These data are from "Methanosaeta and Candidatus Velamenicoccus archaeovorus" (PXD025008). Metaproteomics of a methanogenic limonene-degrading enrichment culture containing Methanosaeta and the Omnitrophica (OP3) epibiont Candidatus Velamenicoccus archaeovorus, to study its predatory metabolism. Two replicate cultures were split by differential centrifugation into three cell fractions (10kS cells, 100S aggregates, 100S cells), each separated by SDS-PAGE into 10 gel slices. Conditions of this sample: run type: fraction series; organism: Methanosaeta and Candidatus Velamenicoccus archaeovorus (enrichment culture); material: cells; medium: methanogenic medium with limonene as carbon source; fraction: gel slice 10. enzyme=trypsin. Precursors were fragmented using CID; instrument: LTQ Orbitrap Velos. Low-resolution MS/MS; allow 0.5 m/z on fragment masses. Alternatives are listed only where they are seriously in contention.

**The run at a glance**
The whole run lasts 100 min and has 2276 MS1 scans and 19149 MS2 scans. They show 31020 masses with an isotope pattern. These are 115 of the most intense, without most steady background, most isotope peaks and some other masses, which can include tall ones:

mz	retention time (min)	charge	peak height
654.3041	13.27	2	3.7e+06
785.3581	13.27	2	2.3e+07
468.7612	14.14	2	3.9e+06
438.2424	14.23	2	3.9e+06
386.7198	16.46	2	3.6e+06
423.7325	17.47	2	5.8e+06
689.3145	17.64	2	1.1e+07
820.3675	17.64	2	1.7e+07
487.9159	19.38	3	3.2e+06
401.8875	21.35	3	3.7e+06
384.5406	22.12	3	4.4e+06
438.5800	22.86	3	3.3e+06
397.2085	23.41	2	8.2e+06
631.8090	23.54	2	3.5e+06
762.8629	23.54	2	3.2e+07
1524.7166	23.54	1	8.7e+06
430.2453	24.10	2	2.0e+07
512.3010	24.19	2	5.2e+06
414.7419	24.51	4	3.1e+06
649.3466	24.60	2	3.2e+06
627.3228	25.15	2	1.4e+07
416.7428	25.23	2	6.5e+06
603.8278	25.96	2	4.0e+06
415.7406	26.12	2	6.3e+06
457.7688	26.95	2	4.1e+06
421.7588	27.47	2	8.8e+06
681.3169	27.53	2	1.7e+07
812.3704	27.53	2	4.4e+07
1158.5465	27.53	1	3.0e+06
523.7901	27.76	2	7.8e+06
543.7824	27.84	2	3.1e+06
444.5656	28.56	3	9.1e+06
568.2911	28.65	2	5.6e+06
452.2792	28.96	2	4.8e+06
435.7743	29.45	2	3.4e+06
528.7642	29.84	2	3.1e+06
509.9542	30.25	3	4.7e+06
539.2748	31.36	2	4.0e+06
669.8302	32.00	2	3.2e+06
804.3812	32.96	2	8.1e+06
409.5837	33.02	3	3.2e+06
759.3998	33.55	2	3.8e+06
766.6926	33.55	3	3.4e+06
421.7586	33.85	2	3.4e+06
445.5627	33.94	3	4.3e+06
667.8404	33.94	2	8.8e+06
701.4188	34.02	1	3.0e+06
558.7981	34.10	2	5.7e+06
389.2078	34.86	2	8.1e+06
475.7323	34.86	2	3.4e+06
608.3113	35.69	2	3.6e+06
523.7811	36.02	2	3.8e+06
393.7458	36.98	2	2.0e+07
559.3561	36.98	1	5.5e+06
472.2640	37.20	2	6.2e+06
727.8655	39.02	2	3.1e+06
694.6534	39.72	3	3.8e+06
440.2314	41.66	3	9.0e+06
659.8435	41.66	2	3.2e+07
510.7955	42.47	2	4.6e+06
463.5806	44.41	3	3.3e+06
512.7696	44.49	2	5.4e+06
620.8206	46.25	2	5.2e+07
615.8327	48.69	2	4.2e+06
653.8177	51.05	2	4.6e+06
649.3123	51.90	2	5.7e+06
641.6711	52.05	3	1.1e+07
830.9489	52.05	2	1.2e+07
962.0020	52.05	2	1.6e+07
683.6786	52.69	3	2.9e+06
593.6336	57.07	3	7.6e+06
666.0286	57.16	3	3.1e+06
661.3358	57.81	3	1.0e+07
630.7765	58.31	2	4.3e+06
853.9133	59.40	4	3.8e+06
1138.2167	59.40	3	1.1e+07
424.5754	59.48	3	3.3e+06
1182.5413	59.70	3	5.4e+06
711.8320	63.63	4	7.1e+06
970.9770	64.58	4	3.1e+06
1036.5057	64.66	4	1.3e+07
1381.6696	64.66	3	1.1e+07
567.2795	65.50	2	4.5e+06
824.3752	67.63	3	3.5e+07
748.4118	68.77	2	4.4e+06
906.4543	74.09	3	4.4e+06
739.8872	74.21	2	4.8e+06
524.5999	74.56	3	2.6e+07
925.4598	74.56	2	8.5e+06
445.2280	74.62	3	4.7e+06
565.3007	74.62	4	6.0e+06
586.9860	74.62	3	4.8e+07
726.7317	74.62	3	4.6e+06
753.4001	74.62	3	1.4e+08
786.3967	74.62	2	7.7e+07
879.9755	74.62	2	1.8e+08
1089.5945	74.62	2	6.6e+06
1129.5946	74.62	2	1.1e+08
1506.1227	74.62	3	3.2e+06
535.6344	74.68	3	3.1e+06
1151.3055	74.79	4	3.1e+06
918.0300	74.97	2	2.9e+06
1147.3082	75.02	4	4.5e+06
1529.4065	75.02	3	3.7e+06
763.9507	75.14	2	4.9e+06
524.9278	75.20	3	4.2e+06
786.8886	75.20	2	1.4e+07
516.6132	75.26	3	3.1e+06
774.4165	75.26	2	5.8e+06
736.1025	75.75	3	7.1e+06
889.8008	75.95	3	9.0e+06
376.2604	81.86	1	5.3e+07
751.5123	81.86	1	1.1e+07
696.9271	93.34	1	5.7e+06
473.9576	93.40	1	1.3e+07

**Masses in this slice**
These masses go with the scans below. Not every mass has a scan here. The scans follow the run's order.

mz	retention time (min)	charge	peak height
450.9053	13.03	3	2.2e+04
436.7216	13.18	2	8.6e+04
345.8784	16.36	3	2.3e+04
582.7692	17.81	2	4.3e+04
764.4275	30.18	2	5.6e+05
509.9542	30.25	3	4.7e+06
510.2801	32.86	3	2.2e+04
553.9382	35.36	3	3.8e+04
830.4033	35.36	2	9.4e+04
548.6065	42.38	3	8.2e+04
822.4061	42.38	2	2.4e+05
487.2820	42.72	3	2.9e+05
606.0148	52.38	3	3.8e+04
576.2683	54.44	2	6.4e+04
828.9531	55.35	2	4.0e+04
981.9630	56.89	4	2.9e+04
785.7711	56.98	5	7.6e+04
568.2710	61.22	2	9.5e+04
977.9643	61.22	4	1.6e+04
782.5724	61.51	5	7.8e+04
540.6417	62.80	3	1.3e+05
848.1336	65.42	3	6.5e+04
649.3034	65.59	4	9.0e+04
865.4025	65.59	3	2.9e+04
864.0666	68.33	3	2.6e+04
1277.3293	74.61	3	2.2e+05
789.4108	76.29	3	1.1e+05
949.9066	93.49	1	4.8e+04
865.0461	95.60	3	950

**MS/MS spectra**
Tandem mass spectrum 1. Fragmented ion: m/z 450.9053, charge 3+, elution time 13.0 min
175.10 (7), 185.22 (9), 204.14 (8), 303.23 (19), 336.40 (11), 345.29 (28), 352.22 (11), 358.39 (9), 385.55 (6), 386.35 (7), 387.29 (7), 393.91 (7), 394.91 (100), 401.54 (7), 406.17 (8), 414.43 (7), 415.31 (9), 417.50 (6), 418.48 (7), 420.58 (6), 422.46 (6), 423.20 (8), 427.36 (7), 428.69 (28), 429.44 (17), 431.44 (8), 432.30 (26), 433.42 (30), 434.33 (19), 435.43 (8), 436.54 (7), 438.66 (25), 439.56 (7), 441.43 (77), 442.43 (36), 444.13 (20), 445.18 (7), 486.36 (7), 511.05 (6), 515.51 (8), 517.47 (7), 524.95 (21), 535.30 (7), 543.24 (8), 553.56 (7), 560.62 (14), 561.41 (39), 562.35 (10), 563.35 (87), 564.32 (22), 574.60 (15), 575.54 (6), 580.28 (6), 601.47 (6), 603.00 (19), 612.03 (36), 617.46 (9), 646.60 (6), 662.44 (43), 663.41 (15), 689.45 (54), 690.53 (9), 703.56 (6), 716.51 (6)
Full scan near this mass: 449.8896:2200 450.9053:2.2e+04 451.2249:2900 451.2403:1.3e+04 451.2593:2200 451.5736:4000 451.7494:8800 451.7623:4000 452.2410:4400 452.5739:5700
Matched peaks: 204.14 (y2), 303.23 (y3 or b2-NH3), 336.40 (y6-H2O^2), 345.29 (y6^2), 394.91 (y7^2), 415.31 (y4-NH3), 432.30 (y4), 524.95 (b8^2), 561.41 (y5), 562.35 (y5+i), 563.35 (b4), 564.32 (b4+i), 574.60 (b9^2), 603.00 (b10^2), 662.44 (b5), 663.41 (b5+i), 689.45 (y6), 690.53 (y6+i)
Best hit: RYNEVKEEVGK
Estimated confidence: firm
Could also be: n/a

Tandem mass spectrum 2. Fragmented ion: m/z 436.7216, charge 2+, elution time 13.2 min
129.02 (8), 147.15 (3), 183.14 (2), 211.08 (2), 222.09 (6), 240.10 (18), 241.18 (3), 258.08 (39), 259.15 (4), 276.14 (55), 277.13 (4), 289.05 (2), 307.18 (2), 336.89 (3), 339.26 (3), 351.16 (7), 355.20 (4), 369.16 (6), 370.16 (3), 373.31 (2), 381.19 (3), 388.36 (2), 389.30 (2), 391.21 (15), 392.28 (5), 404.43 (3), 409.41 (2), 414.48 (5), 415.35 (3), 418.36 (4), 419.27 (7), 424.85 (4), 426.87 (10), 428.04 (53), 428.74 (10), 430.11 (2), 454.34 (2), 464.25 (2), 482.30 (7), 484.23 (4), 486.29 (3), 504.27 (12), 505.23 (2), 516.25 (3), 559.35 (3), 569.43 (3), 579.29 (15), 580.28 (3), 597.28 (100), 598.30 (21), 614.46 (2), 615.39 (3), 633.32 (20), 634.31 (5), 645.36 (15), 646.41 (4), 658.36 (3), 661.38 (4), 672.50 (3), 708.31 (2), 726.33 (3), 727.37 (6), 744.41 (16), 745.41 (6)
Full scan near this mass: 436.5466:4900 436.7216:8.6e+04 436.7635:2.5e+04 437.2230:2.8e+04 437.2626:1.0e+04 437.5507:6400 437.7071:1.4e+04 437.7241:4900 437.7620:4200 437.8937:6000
Matched peaks: 147.15 (y1), 222.09 (b2-H2O), 240.10 (b2), 276.14 (y2), 351.16 (b3-H2O), 369.16 (b3), 391.21 (y3), 392.28 (y3+i), 428.04 (parent-H2O^2), 464.25 (b4-H2O), 482.30 (b4), 486.29 (y4-H2O), 504.27 (y4), 505.23 (y4+i), 579.29 (b5-H2O), 597.28 (b5), 598.30 (b5+i), 615.39 (y5-H2O), 633.32 (y5), 634.31 (y5+i), 708.31 (b6-H2O), 726.33 (b6), 744.41 (y6-NH3), 745.41 (y6-NH3+i)
Best hit: [-17.0265]-QKELDEK
Estimated confidence: firm
Could also be: n/a

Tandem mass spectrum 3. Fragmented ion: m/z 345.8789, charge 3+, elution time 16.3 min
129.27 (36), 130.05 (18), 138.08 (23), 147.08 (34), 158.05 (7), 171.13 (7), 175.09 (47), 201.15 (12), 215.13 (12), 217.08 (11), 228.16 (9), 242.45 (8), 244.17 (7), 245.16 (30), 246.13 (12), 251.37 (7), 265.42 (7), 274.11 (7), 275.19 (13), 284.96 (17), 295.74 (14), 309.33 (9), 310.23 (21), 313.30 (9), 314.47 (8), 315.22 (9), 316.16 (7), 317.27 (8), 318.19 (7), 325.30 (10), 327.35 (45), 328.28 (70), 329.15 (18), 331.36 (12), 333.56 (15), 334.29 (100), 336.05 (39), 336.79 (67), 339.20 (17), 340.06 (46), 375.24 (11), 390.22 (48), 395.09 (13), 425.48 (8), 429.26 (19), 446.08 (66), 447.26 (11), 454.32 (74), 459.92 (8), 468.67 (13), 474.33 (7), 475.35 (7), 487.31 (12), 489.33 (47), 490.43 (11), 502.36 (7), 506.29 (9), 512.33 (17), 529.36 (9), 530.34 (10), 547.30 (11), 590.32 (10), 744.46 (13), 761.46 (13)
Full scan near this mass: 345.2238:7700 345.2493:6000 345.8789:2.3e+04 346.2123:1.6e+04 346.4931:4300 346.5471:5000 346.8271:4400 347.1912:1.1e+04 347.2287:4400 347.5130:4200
Matched peaks: 138.08 (y2^2), 147.08 (y1), 245.16 (y4^2), 274.11 (b5^2), 275.19 (y2), 295.74 (y5^2), 340.06 (parent-H2O^3), 390.22 (y3), 454.32 (y8^2), 489.33 (y4), 490.43 (y4+i), 529.36 (b5-H2O), 547.30 (b5), 590.32 (y5), 761.46 (b7)
Best hit: KGFLTVDKK
Estimated confidence: firm
Could also be: n/a

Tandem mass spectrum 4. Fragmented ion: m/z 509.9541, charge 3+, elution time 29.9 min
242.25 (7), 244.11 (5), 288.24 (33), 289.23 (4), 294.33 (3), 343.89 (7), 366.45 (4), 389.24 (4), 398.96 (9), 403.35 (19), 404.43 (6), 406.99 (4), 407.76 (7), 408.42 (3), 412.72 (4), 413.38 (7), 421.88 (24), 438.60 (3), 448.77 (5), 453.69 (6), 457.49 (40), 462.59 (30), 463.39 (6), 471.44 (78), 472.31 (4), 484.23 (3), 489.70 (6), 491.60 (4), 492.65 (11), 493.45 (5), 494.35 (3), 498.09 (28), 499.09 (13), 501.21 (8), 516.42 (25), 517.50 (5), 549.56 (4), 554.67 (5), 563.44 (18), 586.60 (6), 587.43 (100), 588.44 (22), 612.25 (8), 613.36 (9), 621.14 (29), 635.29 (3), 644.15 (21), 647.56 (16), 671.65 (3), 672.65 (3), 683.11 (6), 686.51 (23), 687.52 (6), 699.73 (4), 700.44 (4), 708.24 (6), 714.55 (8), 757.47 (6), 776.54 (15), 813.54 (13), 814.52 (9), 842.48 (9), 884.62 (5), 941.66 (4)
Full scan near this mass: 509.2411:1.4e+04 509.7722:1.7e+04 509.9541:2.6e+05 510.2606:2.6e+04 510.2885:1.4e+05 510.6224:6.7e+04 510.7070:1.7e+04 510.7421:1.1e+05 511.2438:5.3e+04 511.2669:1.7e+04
Matched peaks: 242.25 (b2), 288.24 (y2), 343.89 (y6^2), 398.96 (y7-H2O^2), 403.35 (y3), 404.43 (y3+i), 407.76 (y7^2), 421.88 (b7^2), 471.44 (b8^2), 516.42 (y4), 517.50 (y4+i), 563.44 (b10^2), 587.43 (y5), 588.44 (y5+i), 621.14 (b11^2), 644.15 (y11^2), 686.51 (y6), 687.52 (y6+i), 714.55 (b6), 842.48 (b7), 941.66 (b8)
Best hit: LKQESQQVALDLR
Estimated confidence: firm
Could also be: n/a

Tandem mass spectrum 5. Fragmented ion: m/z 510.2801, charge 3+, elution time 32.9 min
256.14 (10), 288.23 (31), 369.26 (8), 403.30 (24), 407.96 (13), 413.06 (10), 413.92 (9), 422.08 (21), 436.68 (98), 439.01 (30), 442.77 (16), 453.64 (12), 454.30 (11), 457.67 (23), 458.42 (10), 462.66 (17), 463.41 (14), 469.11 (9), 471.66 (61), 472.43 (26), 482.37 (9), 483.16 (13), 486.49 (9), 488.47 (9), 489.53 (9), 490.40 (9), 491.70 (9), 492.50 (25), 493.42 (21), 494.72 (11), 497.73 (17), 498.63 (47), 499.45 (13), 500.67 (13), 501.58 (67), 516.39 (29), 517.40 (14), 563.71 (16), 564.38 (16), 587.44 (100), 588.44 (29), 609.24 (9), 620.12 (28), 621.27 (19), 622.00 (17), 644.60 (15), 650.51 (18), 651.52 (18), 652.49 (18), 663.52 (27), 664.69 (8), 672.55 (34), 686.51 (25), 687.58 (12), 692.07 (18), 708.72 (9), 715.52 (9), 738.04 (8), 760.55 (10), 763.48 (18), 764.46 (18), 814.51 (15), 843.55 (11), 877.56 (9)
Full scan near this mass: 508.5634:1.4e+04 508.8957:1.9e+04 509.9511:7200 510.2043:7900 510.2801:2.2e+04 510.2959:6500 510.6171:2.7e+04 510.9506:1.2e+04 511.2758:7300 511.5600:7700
Against scan 4, this peptide measures about 0.98 Da heavier. Shared peaks include scan 4's y2, y3, y4, y5, y6, y7^2 and y11^2.
Matched peaks: 288.23 (y2), 403.30 (y3), 407.96 (y7^2), 482.37 (b4-NH3), 516.39 (y4), 587.44 (y5), 588.44 (y5+i), 644.60 (y11^2), 686.51 (y6), 687.58 (y6+i), 708.72 (y12^2), 715.52 (b6), 814.51 (y7), 843.55 (b7)
Best hit: LKQESQ[+0.9840]QVALDLR
Estimated confidence: good
Could also be: LKQ[+0.9840]ESQQVALDLR (speculative); LKQESQQ[+0.9840]VALDLR (speculative)
Too few site-determining ions to place the modification firmly.

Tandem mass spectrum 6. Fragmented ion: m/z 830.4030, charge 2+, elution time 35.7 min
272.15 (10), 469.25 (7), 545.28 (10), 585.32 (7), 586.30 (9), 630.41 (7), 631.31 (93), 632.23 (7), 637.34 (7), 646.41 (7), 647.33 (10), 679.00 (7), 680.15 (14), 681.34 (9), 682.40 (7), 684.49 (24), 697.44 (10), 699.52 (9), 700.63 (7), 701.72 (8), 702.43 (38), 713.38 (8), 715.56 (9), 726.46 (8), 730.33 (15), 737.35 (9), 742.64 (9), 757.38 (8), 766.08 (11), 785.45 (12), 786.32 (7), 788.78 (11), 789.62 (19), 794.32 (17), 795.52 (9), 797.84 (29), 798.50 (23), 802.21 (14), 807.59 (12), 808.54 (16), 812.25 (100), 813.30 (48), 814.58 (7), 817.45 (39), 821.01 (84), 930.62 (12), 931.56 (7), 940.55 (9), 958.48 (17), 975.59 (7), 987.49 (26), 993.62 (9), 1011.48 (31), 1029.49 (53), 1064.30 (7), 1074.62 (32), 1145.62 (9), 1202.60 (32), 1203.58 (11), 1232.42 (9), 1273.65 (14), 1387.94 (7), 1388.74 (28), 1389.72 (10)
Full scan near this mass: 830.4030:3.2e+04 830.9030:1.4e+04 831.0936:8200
Matched peaks: 272.15 (y2), 586.30 (b7), 631.31 (y5), 632.23 (y5+i), 637.34 (y13^2), 679.00 (y14-H2O^2), 702.43 (y6), 713.38 (b9-NH3), 730.33 (b9), 737.35 (y15^2), 817.45 (y7), 821.01 (parent-H2O^2), 930.62 (y8), 931.56 (y8+i), 940.55 (b11-H2O), 958.48 (b11), 987.49 (y9), 1011.48 (b12-H2O), 1029.49 (b12), 1074.62 (y10), 1145.62 (y11), 1202.60 (y12), 1203.58 (y12+i), 1273.65 (y13 or b14), 1388.74 (b15), 1389.72 (b15+i)
Best hit: VSVTAGASGLDAPM[+15.9949]DPR
Estimated confidence: firm
Could also be: n/a

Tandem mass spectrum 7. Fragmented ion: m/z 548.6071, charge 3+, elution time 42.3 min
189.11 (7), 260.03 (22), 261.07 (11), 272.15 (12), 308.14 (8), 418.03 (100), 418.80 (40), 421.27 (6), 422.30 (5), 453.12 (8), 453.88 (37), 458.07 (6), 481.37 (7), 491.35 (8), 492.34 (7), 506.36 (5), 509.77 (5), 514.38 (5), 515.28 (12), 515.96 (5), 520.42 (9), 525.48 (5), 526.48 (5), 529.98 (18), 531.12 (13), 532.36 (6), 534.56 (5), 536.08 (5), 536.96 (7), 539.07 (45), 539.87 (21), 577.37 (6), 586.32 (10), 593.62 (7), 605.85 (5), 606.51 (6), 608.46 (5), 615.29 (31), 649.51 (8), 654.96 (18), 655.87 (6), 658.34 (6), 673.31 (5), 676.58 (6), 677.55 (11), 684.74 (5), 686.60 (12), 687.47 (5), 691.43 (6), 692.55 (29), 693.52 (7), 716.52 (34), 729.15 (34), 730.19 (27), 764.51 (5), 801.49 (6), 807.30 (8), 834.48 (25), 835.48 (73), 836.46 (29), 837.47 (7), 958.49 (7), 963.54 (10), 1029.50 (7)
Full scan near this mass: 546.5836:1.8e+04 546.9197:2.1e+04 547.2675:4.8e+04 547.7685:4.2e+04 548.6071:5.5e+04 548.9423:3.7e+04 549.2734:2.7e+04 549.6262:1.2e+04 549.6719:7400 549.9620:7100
Relative to scan 6, the neutral mass is about 15.99 Da lighter. The peaks in common include scan 6's b7, b11, b12 and y2. Shifted by that mass, divided by the ion's charge: scan 6's y5 to 615.29, y7 to 801.49, y15^2 to 729.15.
Matched peaks: 272.15 (y2), 308.14 (y5^2), 515.28 (b6 or b12^2), 529.98 (y10^2), 586.32 (b7), 615.29 (y5), 673.31 (b8), 729.15 (y15^2), 801.49 (y7), 958.49 (b11), 1029.50 (b12)
Best hit: VSVTAGASGLDAPMDPR
Estimated confidence: firm
Could also be: n/a

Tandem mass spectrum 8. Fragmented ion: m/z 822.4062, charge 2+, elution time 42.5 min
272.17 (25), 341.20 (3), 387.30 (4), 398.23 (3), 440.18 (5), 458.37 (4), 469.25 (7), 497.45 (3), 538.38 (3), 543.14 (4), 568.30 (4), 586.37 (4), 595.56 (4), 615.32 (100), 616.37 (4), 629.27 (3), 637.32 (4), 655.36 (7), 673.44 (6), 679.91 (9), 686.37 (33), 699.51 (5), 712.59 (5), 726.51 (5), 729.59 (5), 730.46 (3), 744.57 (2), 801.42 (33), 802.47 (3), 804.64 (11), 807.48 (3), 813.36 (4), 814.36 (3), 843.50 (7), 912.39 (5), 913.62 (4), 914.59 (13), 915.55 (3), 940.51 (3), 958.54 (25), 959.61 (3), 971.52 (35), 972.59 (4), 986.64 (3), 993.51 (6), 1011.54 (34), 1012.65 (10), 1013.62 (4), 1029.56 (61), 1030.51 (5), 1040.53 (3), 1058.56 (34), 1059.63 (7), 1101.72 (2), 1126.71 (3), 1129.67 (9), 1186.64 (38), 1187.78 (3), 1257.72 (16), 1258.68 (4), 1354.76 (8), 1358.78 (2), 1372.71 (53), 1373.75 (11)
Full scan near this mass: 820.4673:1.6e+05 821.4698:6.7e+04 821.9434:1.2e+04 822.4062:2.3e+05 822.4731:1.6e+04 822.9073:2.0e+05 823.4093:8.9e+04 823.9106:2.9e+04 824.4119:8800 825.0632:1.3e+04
Same neutral mass as scan 7, in a different charge state and at about the same time. The peaks in common include that scan's b7, b8, b11, b12, y2, y5, y7 and y15^2.
Matched peaks: 272.17 (y2), 458.37 (b5), 497.45 (b6-H2O), 568.30 (b7-H2O), 586.37 (b7), 615.32 (y5), 616.37 (y5+i), 655.36 (b8-H2O), 673.44 (b8), 679.91 (y14^2), 686.37 (y6), 729.59 (y15^2), 730.46 (b9), 801.42 (y7), 802.47 (y7+i), 843.50 (b10), 914.59 (y8), 915.55 (y8+i), 940.51 (b11-H2O), 958.54 (b11), 959.61 (b11+i), 971.52 (y9), 972.59 (y9+i), 1011.54 (b12-H2O), 1012.65 (b12-H2O+i), 1029.56 (b12), 1030.51 (b12+i), 1040.53 (y10-H2O), 1058.56 (y10), 1059.63 (y10+i), 1126.71 (b13), 1129.67 (y11), 1186.64 (y12), 1187.78 (y12+i), 1257.72 (b14 or y13), 1354.76 (b15-H2O), 1358.78 (y14), 1372.71 (b15), 1373.75 (b15+i)
Best hit: VSVTAGASGLDAPMDPR
Estimated confidence: firm
Could also be: n/a

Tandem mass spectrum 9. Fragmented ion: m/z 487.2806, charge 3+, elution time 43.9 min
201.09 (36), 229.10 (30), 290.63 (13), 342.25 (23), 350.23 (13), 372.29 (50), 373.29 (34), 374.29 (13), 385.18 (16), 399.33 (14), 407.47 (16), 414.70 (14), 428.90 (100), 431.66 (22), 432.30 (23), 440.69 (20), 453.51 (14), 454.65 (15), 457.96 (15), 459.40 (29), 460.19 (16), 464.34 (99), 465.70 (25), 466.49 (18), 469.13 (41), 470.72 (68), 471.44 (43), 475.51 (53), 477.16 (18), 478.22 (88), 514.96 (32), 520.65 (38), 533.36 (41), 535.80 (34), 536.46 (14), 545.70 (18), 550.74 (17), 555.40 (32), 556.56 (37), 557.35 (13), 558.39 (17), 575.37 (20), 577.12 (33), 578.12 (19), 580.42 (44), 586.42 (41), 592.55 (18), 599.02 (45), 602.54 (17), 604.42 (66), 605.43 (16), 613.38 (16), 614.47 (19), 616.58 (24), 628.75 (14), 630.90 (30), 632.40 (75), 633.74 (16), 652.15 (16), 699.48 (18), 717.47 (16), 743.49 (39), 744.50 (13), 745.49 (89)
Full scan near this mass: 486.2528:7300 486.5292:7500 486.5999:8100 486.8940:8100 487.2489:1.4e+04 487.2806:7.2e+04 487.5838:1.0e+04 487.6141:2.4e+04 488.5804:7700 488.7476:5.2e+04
Matched peaks: 350.23 (b3-H2O or y7-H2O^2), 372.29 (b6^2), 428.90 (b7^2), 432.30 (y4), 464.34 (b8^2), 514.96 (b9^2), 533.36 (y5), 580.42 (b5), 604.42 (y6), 605.43 (y6+i), 717.47 (y7), 743.49 (b6), 744.50 (b6+i)
Best hit: RNPIVYLATVEGK
Estimated confidence: firm
Could also be: n/a

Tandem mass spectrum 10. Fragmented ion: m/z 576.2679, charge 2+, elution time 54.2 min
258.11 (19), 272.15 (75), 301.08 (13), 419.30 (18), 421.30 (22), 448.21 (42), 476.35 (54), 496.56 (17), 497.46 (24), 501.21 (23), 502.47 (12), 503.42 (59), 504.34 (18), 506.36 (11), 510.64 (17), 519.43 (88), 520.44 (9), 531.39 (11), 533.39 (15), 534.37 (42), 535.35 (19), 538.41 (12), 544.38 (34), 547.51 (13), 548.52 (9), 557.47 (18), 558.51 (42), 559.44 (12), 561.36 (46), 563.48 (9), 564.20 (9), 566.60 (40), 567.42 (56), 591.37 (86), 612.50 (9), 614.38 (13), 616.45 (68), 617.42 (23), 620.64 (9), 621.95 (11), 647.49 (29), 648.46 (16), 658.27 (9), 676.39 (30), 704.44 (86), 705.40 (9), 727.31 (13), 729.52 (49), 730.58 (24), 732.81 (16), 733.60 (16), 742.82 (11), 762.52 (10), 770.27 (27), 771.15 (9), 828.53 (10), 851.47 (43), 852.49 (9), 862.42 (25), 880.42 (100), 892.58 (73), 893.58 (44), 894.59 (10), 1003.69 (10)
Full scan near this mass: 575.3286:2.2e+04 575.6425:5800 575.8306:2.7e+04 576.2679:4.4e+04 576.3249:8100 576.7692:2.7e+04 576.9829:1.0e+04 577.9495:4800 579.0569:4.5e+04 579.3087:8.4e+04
Matched peaks: 272.15 (y2), 301.08 (b3), 419.30 (y3), 448.21 (b4), 476.35 (y4), 519.43 (y8^2), 561.36 (b5), 567.42 (parent-H2O^2), 591.37 (y5), 658.27 (b6-H2O), 676.39 (b6), 704.44 (y6), 705.40 (y6+i), 851.47 (y7), 852.49 (y7+i), 862.42 (b8-H2O), 880.42 (b8)
Best hit: GGWM[+15.9949]LDGFPR
Estimated confidence: firm
Could also be: n/a

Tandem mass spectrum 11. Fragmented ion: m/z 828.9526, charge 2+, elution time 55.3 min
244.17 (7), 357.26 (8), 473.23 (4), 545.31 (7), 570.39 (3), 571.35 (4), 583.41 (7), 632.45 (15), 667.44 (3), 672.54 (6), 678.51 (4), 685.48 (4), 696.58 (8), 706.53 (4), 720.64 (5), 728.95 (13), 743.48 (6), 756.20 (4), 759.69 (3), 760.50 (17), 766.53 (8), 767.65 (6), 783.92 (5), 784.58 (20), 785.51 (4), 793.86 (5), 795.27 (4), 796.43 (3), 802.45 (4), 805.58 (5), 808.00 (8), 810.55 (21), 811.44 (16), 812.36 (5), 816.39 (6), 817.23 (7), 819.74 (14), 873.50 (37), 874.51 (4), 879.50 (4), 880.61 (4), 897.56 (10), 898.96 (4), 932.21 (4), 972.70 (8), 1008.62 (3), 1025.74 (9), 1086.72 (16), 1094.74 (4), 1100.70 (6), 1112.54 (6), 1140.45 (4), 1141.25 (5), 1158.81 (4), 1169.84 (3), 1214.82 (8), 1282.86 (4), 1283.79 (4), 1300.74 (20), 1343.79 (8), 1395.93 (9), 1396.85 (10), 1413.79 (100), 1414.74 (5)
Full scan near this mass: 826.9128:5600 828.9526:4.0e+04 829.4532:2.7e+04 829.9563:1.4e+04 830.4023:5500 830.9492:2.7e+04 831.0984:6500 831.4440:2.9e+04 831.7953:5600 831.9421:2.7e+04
Matched peaks: 244.17 (y2), 357.26 (y3), 545.31 (y5), 571.35 (b5), 632.45 (y6), 667.44 (b6-H2O), 672.54 (y12^2), 685.48 (b6), 728.95 (y13^2), 743.48 (y7-NH3), 760.50 (y7), 766.53 (b7-H2O), 784.58 (b7), 819.74 (parent-H2O^2), 873.50 (y8), 874.51 (y8+i), 879.50 (b8-H2O), 880.61 (b8-NH3), 897.56 (b8), 972.70 (y9), 1008.62 (b9-NH3), 1025.74 (b9), 1086.72 (y10), 1094.74 (b10-H2O), 1112.54 (b10), 1169.84 (b11), 1214.82 (y11), 1282.86 (b12-H2O), 1300.74 (b12), 1343.79 (y12), 1395.93 (b13-H2O), 1396.85 (b13-NH3), 1413.79 (b13), 1414.74 (b13+i)
Best hit: SLIEQNVIQSGMIPK
Estimated confidence: firm
Could also be: n/a

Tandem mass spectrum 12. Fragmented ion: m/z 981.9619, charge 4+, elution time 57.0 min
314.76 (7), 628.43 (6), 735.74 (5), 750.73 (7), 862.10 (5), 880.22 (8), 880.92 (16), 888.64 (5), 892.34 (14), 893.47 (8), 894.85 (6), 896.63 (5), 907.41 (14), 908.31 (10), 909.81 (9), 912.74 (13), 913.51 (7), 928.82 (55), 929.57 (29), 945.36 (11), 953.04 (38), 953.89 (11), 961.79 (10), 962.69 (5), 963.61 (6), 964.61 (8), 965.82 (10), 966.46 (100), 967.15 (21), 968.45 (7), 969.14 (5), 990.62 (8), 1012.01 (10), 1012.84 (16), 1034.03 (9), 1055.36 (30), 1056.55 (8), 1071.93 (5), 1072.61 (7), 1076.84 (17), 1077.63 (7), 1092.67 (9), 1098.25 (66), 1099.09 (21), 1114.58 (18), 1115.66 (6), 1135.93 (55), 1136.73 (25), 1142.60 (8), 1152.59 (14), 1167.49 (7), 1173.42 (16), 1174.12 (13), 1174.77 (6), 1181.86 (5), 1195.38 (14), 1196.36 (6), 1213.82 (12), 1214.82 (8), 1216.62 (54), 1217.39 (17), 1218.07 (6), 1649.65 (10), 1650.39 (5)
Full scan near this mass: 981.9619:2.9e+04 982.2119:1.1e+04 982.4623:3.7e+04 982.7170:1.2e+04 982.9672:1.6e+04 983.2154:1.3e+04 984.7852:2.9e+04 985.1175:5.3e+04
Matched peaks: 314.76 (y5^2), 628.43 (y5), 892.34 (b7), 893.47 (b7+i), 909.81 (y26^3), 928.82 (y27^3), 1012.01 (y29^3), 1071.93 (y20^2), 1098.25 (y31^3), 1114.58 (a9), 1135.93 (y32^3), 1142.60 (b9), 1173.42 (y33^3), 1213.82 (y23^2), 1216.62 (y34^3), 1649.65 (b31^2)
Best hit: FMELLEEIHGSGRPGEGQGPM[+15.9949]GEYGPPPSEDLPSRR
Estimated confidence: good
Could also be: n/a

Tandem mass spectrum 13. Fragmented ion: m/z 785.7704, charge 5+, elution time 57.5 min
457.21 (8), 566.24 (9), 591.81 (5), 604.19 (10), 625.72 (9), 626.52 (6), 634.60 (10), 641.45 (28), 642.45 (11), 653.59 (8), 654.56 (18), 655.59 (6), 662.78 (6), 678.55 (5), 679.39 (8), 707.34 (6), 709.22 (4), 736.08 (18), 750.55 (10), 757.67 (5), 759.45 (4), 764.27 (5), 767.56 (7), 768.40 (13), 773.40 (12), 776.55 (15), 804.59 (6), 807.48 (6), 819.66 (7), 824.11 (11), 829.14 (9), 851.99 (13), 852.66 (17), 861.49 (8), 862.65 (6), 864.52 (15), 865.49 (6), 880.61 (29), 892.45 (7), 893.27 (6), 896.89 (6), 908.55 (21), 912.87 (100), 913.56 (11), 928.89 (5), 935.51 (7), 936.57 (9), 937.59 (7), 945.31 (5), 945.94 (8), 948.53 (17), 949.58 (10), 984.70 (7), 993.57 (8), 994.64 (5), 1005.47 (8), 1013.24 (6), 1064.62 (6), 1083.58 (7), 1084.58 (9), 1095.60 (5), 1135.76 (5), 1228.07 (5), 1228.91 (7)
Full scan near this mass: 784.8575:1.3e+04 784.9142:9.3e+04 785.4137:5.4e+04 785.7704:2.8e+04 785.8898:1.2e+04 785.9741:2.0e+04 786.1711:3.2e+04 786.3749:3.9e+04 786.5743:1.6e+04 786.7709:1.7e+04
Matched peaks: 654.56 (y12^2), 736.08 (y13^2), 750.55 (b13^2), 829.14 (y15^2), 861.49 (y24^3), 864.52 (a7), 880.61 (y25^3), 892.45 (b7), 984.70 (b18^2), 1005.47 (b8), 1228.07 (b23^2)
Best hit: FMELLEEIHGSGRPGEGQGPM[+15.9949]GEYGPPPSEDLPSRR
Estimated confidence: good
Could also be: n/a

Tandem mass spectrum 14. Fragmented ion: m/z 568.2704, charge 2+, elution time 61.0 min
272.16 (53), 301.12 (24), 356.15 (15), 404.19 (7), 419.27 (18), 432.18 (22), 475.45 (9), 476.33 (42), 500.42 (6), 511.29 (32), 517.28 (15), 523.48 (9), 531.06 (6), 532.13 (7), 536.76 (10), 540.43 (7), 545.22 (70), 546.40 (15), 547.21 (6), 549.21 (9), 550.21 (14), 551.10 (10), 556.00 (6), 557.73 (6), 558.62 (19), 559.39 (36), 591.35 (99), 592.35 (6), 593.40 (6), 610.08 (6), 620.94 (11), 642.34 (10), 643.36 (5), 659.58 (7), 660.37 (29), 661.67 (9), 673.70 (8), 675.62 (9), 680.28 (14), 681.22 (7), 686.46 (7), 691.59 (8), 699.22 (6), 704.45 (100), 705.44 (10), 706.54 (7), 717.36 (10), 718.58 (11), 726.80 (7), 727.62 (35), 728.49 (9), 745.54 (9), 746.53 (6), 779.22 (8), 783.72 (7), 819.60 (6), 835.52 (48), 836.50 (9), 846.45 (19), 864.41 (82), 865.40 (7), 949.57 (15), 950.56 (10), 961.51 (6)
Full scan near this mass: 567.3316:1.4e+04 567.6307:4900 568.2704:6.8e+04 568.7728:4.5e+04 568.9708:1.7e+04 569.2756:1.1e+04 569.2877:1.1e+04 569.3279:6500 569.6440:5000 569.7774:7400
Relative to scan 10, this peptide measures about 16.00 Da lighter. Shared peaks include scan 10's b3, y2, y3, y4, y5 and y6. Moved by the same mass: scan 10's b4 to 432.18, b5 to 545.22, b6 to 660.37, b8 to 864.41, y7 to 835.52.
Matched peaks: 272.16 (y2), 301.12 (b3), 404.19 (a4), 419.27 (y3), 432.18 (b4), 476.33 (y4), 511.29 (y8^2), 517.28 (a5), 545.22 (b5), 546.40 (b5+i), 559.39 (parent-H2O^2), 591.35 (y5), 592.35 (y5+i), 642.34 (b6-H2O), 643.36 (b6-H2O+i), 660.37 (b6), 686.46 (y6-H2O), 704.45 (y6), 705.44 (y6+i), 717.36 (b7), 835.52 (y7), 836.50 (y7+i), 846.45 (b8-H2O), 864.41 (b8), 865.40 (b8+i), 961.51 (b9)
Best hit: GGWMLDGFPR
Estimated confidence: firm
Could also be: n/a

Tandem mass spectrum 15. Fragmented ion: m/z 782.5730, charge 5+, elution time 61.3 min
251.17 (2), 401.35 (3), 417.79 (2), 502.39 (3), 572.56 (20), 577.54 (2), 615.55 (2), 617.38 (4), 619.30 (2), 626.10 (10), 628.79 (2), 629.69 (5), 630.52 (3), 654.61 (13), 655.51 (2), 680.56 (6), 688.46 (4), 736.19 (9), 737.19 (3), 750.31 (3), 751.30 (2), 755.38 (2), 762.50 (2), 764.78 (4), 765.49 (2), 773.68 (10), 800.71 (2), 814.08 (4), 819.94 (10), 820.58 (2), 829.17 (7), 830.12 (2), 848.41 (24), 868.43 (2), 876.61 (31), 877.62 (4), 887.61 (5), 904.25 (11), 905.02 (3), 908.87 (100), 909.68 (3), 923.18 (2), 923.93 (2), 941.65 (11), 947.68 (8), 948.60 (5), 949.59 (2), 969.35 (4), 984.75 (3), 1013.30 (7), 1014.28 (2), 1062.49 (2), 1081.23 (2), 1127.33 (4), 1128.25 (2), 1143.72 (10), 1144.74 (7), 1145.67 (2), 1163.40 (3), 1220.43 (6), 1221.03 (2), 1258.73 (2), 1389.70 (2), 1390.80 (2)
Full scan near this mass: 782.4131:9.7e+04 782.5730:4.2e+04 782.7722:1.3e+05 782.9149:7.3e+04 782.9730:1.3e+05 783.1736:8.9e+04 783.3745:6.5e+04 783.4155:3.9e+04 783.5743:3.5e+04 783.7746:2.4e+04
Relative to scan 13, this peptide measures about 15.99 Da lighter. Shared peaks include scan 13's b18^2, y12^2 and y13^2.
Matched peaks: 626.10 (y11^2), 654.61 (y12^2), 736.19 (y13^2), 819.94 (y15-H2O^2), 904.25 (y26^3), 941.65 (y8-H2O), 984.75 (b18^2), 1127.33 (b21^2)
Best hit: FMELLEEIHGSGRPGEGQGPMGEYGPPPSEDLPSRR
Estimated confidence: good
Could also be: n/a

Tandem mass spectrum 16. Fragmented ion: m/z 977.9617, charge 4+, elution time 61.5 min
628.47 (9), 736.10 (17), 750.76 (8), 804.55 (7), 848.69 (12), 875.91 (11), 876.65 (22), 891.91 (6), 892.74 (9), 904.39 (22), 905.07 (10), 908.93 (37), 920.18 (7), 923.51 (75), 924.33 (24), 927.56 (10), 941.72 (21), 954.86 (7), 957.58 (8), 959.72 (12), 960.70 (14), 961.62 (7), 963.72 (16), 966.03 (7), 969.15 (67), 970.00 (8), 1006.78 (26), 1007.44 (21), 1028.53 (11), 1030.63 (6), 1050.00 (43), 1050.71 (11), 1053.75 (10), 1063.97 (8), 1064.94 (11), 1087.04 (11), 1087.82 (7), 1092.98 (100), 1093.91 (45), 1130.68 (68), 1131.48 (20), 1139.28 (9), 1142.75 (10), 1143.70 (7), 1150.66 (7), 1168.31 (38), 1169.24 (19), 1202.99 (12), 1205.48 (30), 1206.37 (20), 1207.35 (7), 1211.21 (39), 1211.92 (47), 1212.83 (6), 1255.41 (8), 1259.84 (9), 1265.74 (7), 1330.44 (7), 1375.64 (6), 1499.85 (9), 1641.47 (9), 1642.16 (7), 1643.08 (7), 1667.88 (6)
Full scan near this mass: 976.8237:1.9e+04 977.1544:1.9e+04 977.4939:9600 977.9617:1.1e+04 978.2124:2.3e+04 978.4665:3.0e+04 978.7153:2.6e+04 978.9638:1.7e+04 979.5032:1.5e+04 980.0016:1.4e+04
Against scan 12, this peptide measures about 16.00 Da lighter. The peaks in common include that scan's b9 and y5. Shifted by that mass, divided by the ion's charge: scan 12's b31^2 to 1641.47, y20^2 to 1063.97, y23^2 to 1205.48, y26^3 to 904.39, y27^3 to 923.51.
Matched peaks: 628.47 (y5), 736.10 (y13^2), 891.91 (b16^2), 904.39 (y26^3), 923.51 (y27^3), 959.72 (y8), 969.15 (y28^3), 1006.78 (y29^3), 1063.97 (y20^2), 1092.98 (y31^3), 1130.68 (y32^3), 1142.75 (b9), 1143.70 (b9+i), 1168.31 (y33^3), 1205.48 (y23^2), 1211.21 (y34^3 or b23-H2O^2), 1330.44 (b25^2), 1499.85 (b13), 1641.47 (b31^2)
Best hit: FMELLEEIHGSGRPGEGQGPMGEYGPPPSEDLPSRR
Estimated confidence: good
Could also be: n/a

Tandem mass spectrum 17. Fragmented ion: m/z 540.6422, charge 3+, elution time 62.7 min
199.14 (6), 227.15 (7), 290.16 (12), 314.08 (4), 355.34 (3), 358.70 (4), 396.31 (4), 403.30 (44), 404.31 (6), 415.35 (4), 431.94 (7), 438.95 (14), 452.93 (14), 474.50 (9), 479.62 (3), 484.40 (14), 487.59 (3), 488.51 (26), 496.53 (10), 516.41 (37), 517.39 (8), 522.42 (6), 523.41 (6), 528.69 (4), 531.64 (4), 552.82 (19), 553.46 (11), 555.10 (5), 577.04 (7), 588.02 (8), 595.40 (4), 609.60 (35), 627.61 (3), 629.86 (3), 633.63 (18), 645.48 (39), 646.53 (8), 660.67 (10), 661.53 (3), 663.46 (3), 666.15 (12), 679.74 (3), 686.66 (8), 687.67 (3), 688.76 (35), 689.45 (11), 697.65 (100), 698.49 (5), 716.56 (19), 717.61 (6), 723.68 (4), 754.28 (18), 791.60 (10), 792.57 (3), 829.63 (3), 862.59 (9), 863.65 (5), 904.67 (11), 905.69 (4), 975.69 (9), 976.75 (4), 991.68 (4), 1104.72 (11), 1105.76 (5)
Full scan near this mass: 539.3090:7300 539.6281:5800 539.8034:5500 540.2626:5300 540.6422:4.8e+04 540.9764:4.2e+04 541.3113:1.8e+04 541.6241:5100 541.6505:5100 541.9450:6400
Matched peaks: 227.15 (b2), 290.16 (y2), 355.34 (b3), 396.31 (b7^2), 403.30 (y3), 404.31 (y3+i), 415.35 (y7^2), 452.93 (b8^2), 488.51 (b9^2), 516.41 (y4), 517.39 (y4+i), 552.82 (b10^2), 577.04 (y10^2), 609.60 (b11^2), 633.63 (y11^2), 645.48 (y5), 646.53 (y5+i), 666.15 (b12^2), 697.65 (y12^2), 716.56 (y6), 717.61 (y6+i), 723.68 (b13^2), 754.28 (y13^2), 791.60 (b7), 792.57 (b7+i), 829.63 (y7), 904.67 (b8), 905.69 (b8+i), 975.69 (b9), 976.75 (b9+i), 1104.72 (b10), 1105.76 (b10+i)
Best hit: LLQIHGELAEILDR
Estimated confidence: firm
Could also be: n/a

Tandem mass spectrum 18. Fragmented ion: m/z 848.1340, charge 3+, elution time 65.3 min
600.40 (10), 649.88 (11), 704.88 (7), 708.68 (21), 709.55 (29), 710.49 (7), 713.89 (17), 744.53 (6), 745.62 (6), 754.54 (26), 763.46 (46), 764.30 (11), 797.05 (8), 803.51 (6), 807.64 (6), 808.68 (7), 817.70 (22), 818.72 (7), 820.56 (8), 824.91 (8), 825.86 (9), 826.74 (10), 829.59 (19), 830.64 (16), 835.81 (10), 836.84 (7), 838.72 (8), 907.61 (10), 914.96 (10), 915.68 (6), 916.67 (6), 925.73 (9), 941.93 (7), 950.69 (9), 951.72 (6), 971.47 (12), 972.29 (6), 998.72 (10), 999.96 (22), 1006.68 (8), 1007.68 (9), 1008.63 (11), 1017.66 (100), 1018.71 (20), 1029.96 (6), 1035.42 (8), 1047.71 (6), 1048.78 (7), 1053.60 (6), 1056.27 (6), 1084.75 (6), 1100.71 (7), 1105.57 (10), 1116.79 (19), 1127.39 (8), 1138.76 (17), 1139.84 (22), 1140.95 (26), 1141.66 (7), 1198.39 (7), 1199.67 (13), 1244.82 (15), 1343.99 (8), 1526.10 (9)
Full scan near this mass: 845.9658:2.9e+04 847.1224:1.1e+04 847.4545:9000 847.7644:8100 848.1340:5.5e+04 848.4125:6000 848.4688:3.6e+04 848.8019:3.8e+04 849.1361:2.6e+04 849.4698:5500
Matched peaks: 600.40 (b13^2), 649.88 (b14^2), 713.89 (b15^2), 754.54 (b16-H2O^2), 763.46 (b16^2), 807.64 (y7), 820.56 (y16-H2O^2), 829.59 (y16^2), 950.69 (y18^2), 998.72 (b20^2), 1017.66 (y9), 1018.71 (y9+i), 1056.27 (b21^2), 1100.71 (b12), 1105.57 (b22^2), 1116.79 (y10), 1199.67 (b13 or y23^2), 1244.82 (y11), 1343.99 (y12), 1526.10 (b16)
Best hit: SGTKPATLESGAVVQVPLFIDVGTR
Estimated confidence: firm
Could also be: n/a

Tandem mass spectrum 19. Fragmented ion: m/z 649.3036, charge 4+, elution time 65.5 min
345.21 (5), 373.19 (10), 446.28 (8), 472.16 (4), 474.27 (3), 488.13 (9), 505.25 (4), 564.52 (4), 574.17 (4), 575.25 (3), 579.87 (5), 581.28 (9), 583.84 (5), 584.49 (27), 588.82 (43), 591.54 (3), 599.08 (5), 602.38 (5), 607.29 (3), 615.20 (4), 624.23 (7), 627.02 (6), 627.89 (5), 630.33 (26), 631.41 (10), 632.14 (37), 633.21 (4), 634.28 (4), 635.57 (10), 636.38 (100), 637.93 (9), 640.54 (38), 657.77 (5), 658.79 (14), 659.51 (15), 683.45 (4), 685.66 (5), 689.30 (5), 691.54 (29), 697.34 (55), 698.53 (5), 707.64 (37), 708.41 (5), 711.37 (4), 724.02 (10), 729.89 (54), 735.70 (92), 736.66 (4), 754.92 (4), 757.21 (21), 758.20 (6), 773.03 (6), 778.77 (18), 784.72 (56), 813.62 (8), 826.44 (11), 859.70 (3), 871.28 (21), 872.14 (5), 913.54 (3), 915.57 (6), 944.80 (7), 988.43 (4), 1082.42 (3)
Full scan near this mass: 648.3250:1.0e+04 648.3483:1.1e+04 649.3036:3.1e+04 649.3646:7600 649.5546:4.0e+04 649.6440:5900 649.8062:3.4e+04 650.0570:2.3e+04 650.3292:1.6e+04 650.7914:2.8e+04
Matched peaks: 373.19 (b3-H2O), 488.13 (b4-H2O), 581.28 (y15^3), 584.49 (y10^2), 630.33 (y5-H2O or y16^3), 632.14 (b11-H2O^2), 640.54 (b11^2), 657.77 (y11^2), 689.30 (b6-H2O), 697.34 (y18^3), 707.64 (y12^2), 735.70 (y19^3), 757.21 (y13^2), 784.72 (y20^3), 813.62 (y14^2), 826.44 (a7), 871.28 (y15^2), 1082.42 (b9)
Best hit: ENFDNSFDLVVFGHSHTPFQEK
Estimated confidence: good
Could also be: n/a

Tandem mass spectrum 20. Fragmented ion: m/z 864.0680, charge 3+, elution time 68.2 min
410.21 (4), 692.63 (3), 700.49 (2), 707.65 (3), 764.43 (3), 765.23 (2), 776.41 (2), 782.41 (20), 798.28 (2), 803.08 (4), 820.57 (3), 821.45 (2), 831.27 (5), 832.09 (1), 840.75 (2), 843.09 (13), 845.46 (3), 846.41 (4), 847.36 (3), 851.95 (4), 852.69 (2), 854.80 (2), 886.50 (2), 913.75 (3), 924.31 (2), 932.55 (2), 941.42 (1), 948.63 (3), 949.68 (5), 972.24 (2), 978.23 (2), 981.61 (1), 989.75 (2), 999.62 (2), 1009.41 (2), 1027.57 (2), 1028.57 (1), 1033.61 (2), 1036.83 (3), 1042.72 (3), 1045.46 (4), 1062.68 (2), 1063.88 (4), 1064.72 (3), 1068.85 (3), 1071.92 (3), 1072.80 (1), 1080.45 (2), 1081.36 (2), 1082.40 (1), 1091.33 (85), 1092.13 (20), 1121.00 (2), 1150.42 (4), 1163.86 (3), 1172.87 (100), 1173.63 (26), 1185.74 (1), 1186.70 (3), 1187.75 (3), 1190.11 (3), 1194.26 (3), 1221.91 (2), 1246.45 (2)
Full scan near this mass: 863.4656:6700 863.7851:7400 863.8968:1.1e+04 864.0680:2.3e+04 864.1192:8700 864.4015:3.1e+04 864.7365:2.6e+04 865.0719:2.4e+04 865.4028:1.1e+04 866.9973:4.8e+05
Matched peaks: 410.21 (b3), 782.41 (y19^3), 978.23 (y16^2), 1042.72 (y17^2), 1091.33 (y18^2), 1172.87 (y19^2)
Best hit: VM[+15.9949]YPEEFEDLDLEKEGNEIFK
Estimated confidence: good
Could also be: n/a

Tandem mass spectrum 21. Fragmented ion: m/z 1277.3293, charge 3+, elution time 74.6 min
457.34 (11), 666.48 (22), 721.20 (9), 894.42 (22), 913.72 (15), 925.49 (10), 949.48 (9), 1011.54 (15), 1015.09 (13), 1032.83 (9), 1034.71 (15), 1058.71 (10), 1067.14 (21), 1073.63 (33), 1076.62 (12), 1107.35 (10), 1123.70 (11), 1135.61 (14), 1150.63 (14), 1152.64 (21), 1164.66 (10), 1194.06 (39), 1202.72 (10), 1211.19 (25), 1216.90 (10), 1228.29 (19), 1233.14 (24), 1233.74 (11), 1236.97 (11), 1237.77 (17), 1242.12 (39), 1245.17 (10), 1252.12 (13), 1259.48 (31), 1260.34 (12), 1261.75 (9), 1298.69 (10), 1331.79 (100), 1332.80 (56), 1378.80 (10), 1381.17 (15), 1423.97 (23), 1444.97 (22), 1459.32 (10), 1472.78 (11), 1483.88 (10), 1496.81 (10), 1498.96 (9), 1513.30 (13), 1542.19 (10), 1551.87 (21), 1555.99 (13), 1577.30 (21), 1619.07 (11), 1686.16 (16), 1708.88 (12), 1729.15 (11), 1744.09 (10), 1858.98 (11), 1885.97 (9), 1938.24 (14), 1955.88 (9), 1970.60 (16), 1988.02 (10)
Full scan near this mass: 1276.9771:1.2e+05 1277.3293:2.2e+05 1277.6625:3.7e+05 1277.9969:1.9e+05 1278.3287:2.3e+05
Matched peaks: none
Best hit: no reliable match

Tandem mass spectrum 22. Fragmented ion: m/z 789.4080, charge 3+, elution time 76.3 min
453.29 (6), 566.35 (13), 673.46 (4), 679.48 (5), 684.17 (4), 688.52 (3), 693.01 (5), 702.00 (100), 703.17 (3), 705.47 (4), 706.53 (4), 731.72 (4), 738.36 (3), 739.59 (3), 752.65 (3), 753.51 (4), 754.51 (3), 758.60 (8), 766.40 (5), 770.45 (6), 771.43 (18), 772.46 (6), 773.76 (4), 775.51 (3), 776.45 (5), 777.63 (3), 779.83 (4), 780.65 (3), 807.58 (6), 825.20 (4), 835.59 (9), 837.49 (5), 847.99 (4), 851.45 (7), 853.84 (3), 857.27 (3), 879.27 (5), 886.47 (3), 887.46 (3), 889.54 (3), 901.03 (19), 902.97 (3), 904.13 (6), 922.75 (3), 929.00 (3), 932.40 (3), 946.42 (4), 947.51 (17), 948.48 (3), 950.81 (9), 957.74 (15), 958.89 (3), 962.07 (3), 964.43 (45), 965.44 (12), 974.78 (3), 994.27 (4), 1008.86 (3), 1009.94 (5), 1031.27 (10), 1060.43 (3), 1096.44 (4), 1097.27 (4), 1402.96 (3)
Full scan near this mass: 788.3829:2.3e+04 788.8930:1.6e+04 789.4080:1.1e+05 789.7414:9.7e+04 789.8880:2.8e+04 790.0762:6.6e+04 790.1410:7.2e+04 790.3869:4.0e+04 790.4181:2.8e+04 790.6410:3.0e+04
Matched peaks: 453.29 (y3), 566.35 (y4), 679.48 (y5), 702.00 (y12^2), 758.60 (y13^2), 775.51 (y6-NH3), 835.59 (b15-H2O^2), 851.45 (b7), 901.03 (b16^2), 947.51 (b8-NH3), 948.48 (b8-NH3+i), 957.74 (b17^2), 964.43 (b8), 965.44 (b8+i), 1031.27 (b18^2), 1402.96 (y12)
Best hit: IEMEYNALPPSIESLLIFMR
Estimated confidence: good
Could also be: n/a

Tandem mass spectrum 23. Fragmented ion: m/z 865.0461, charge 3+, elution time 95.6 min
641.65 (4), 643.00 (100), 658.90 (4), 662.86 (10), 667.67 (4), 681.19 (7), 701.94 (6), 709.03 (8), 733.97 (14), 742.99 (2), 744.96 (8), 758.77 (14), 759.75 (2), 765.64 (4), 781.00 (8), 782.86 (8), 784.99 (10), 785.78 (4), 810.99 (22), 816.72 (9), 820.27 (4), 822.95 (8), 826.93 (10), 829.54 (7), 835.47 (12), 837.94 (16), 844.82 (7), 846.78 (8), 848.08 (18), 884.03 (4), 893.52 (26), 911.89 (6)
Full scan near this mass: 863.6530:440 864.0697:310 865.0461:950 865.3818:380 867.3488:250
Matched peaks: none
Best hit: unknown

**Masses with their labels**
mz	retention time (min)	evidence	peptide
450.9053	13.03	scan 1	RYNEVKEEVGK
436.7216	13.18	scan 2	[-17.0265]-QKELDEK
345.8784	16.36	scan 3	KGFLTVDKK
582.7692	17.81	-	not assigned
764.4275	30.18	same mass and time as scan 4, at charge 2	LKQESQQVALDLR
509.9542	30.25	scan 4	LKQESQQVALDLR
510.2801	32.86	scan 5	LKQESQ[+0.9840]QVALDLR (site uncertain)
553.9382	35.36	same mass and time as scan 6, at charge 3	VSVTAGASGLDAPM[+15.9949]DPR
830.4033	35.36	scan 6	VSVTAGASGLDAPM[+15.9949]DPR
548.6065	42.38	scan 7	VSVTAGASGLDAPMDPR
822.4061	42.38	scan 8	VSVTAGASGLDAPMDPR
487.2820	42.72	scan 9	RNPIVYLATVEGK
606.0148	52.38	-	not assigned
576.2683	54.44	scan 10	GGWM[+15.9949]LDGFPR
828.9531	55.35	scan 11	SLIEQNVIQSGMIPK
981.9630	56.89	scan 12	FMELLEEIHGSGRPGEGQGPM[+15.9949]GEYGPPPSEDLPSRR
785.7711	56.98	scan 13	FMELLEEIHGSGRPGEGQGPM[+15.9949]GEYGPPPSEDLPSRR
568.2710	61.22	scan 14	GGWMLDGFPR
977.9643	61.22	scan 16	FMELLEEIHGSGRPGEGQGPMGEYGPPPSEDLPSRR
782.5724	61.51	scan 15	FMELLEEIHGSGRPGEGQGPMGEYGPPPSEDLPSRR
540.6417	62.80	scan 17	LLQIHGELAEILDR
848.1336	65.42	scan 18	SGTKPATLESGAVVQVPLFIDVGTR
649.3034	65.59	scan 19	ENFDNSFDLVVFGHSHTPFQEK
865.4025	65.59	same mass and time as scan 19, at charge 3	ENFDNSFDLVVFGHSHTPFQEK
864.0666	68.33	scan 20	VM[+15.9949]YPEEFEDLDLEKEGNEIFK
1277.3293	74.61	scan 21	not assigned
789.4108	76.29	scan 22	IEMEYNALPPSIESLLIFMR
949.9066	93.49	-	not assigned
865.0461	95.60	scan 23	not assigned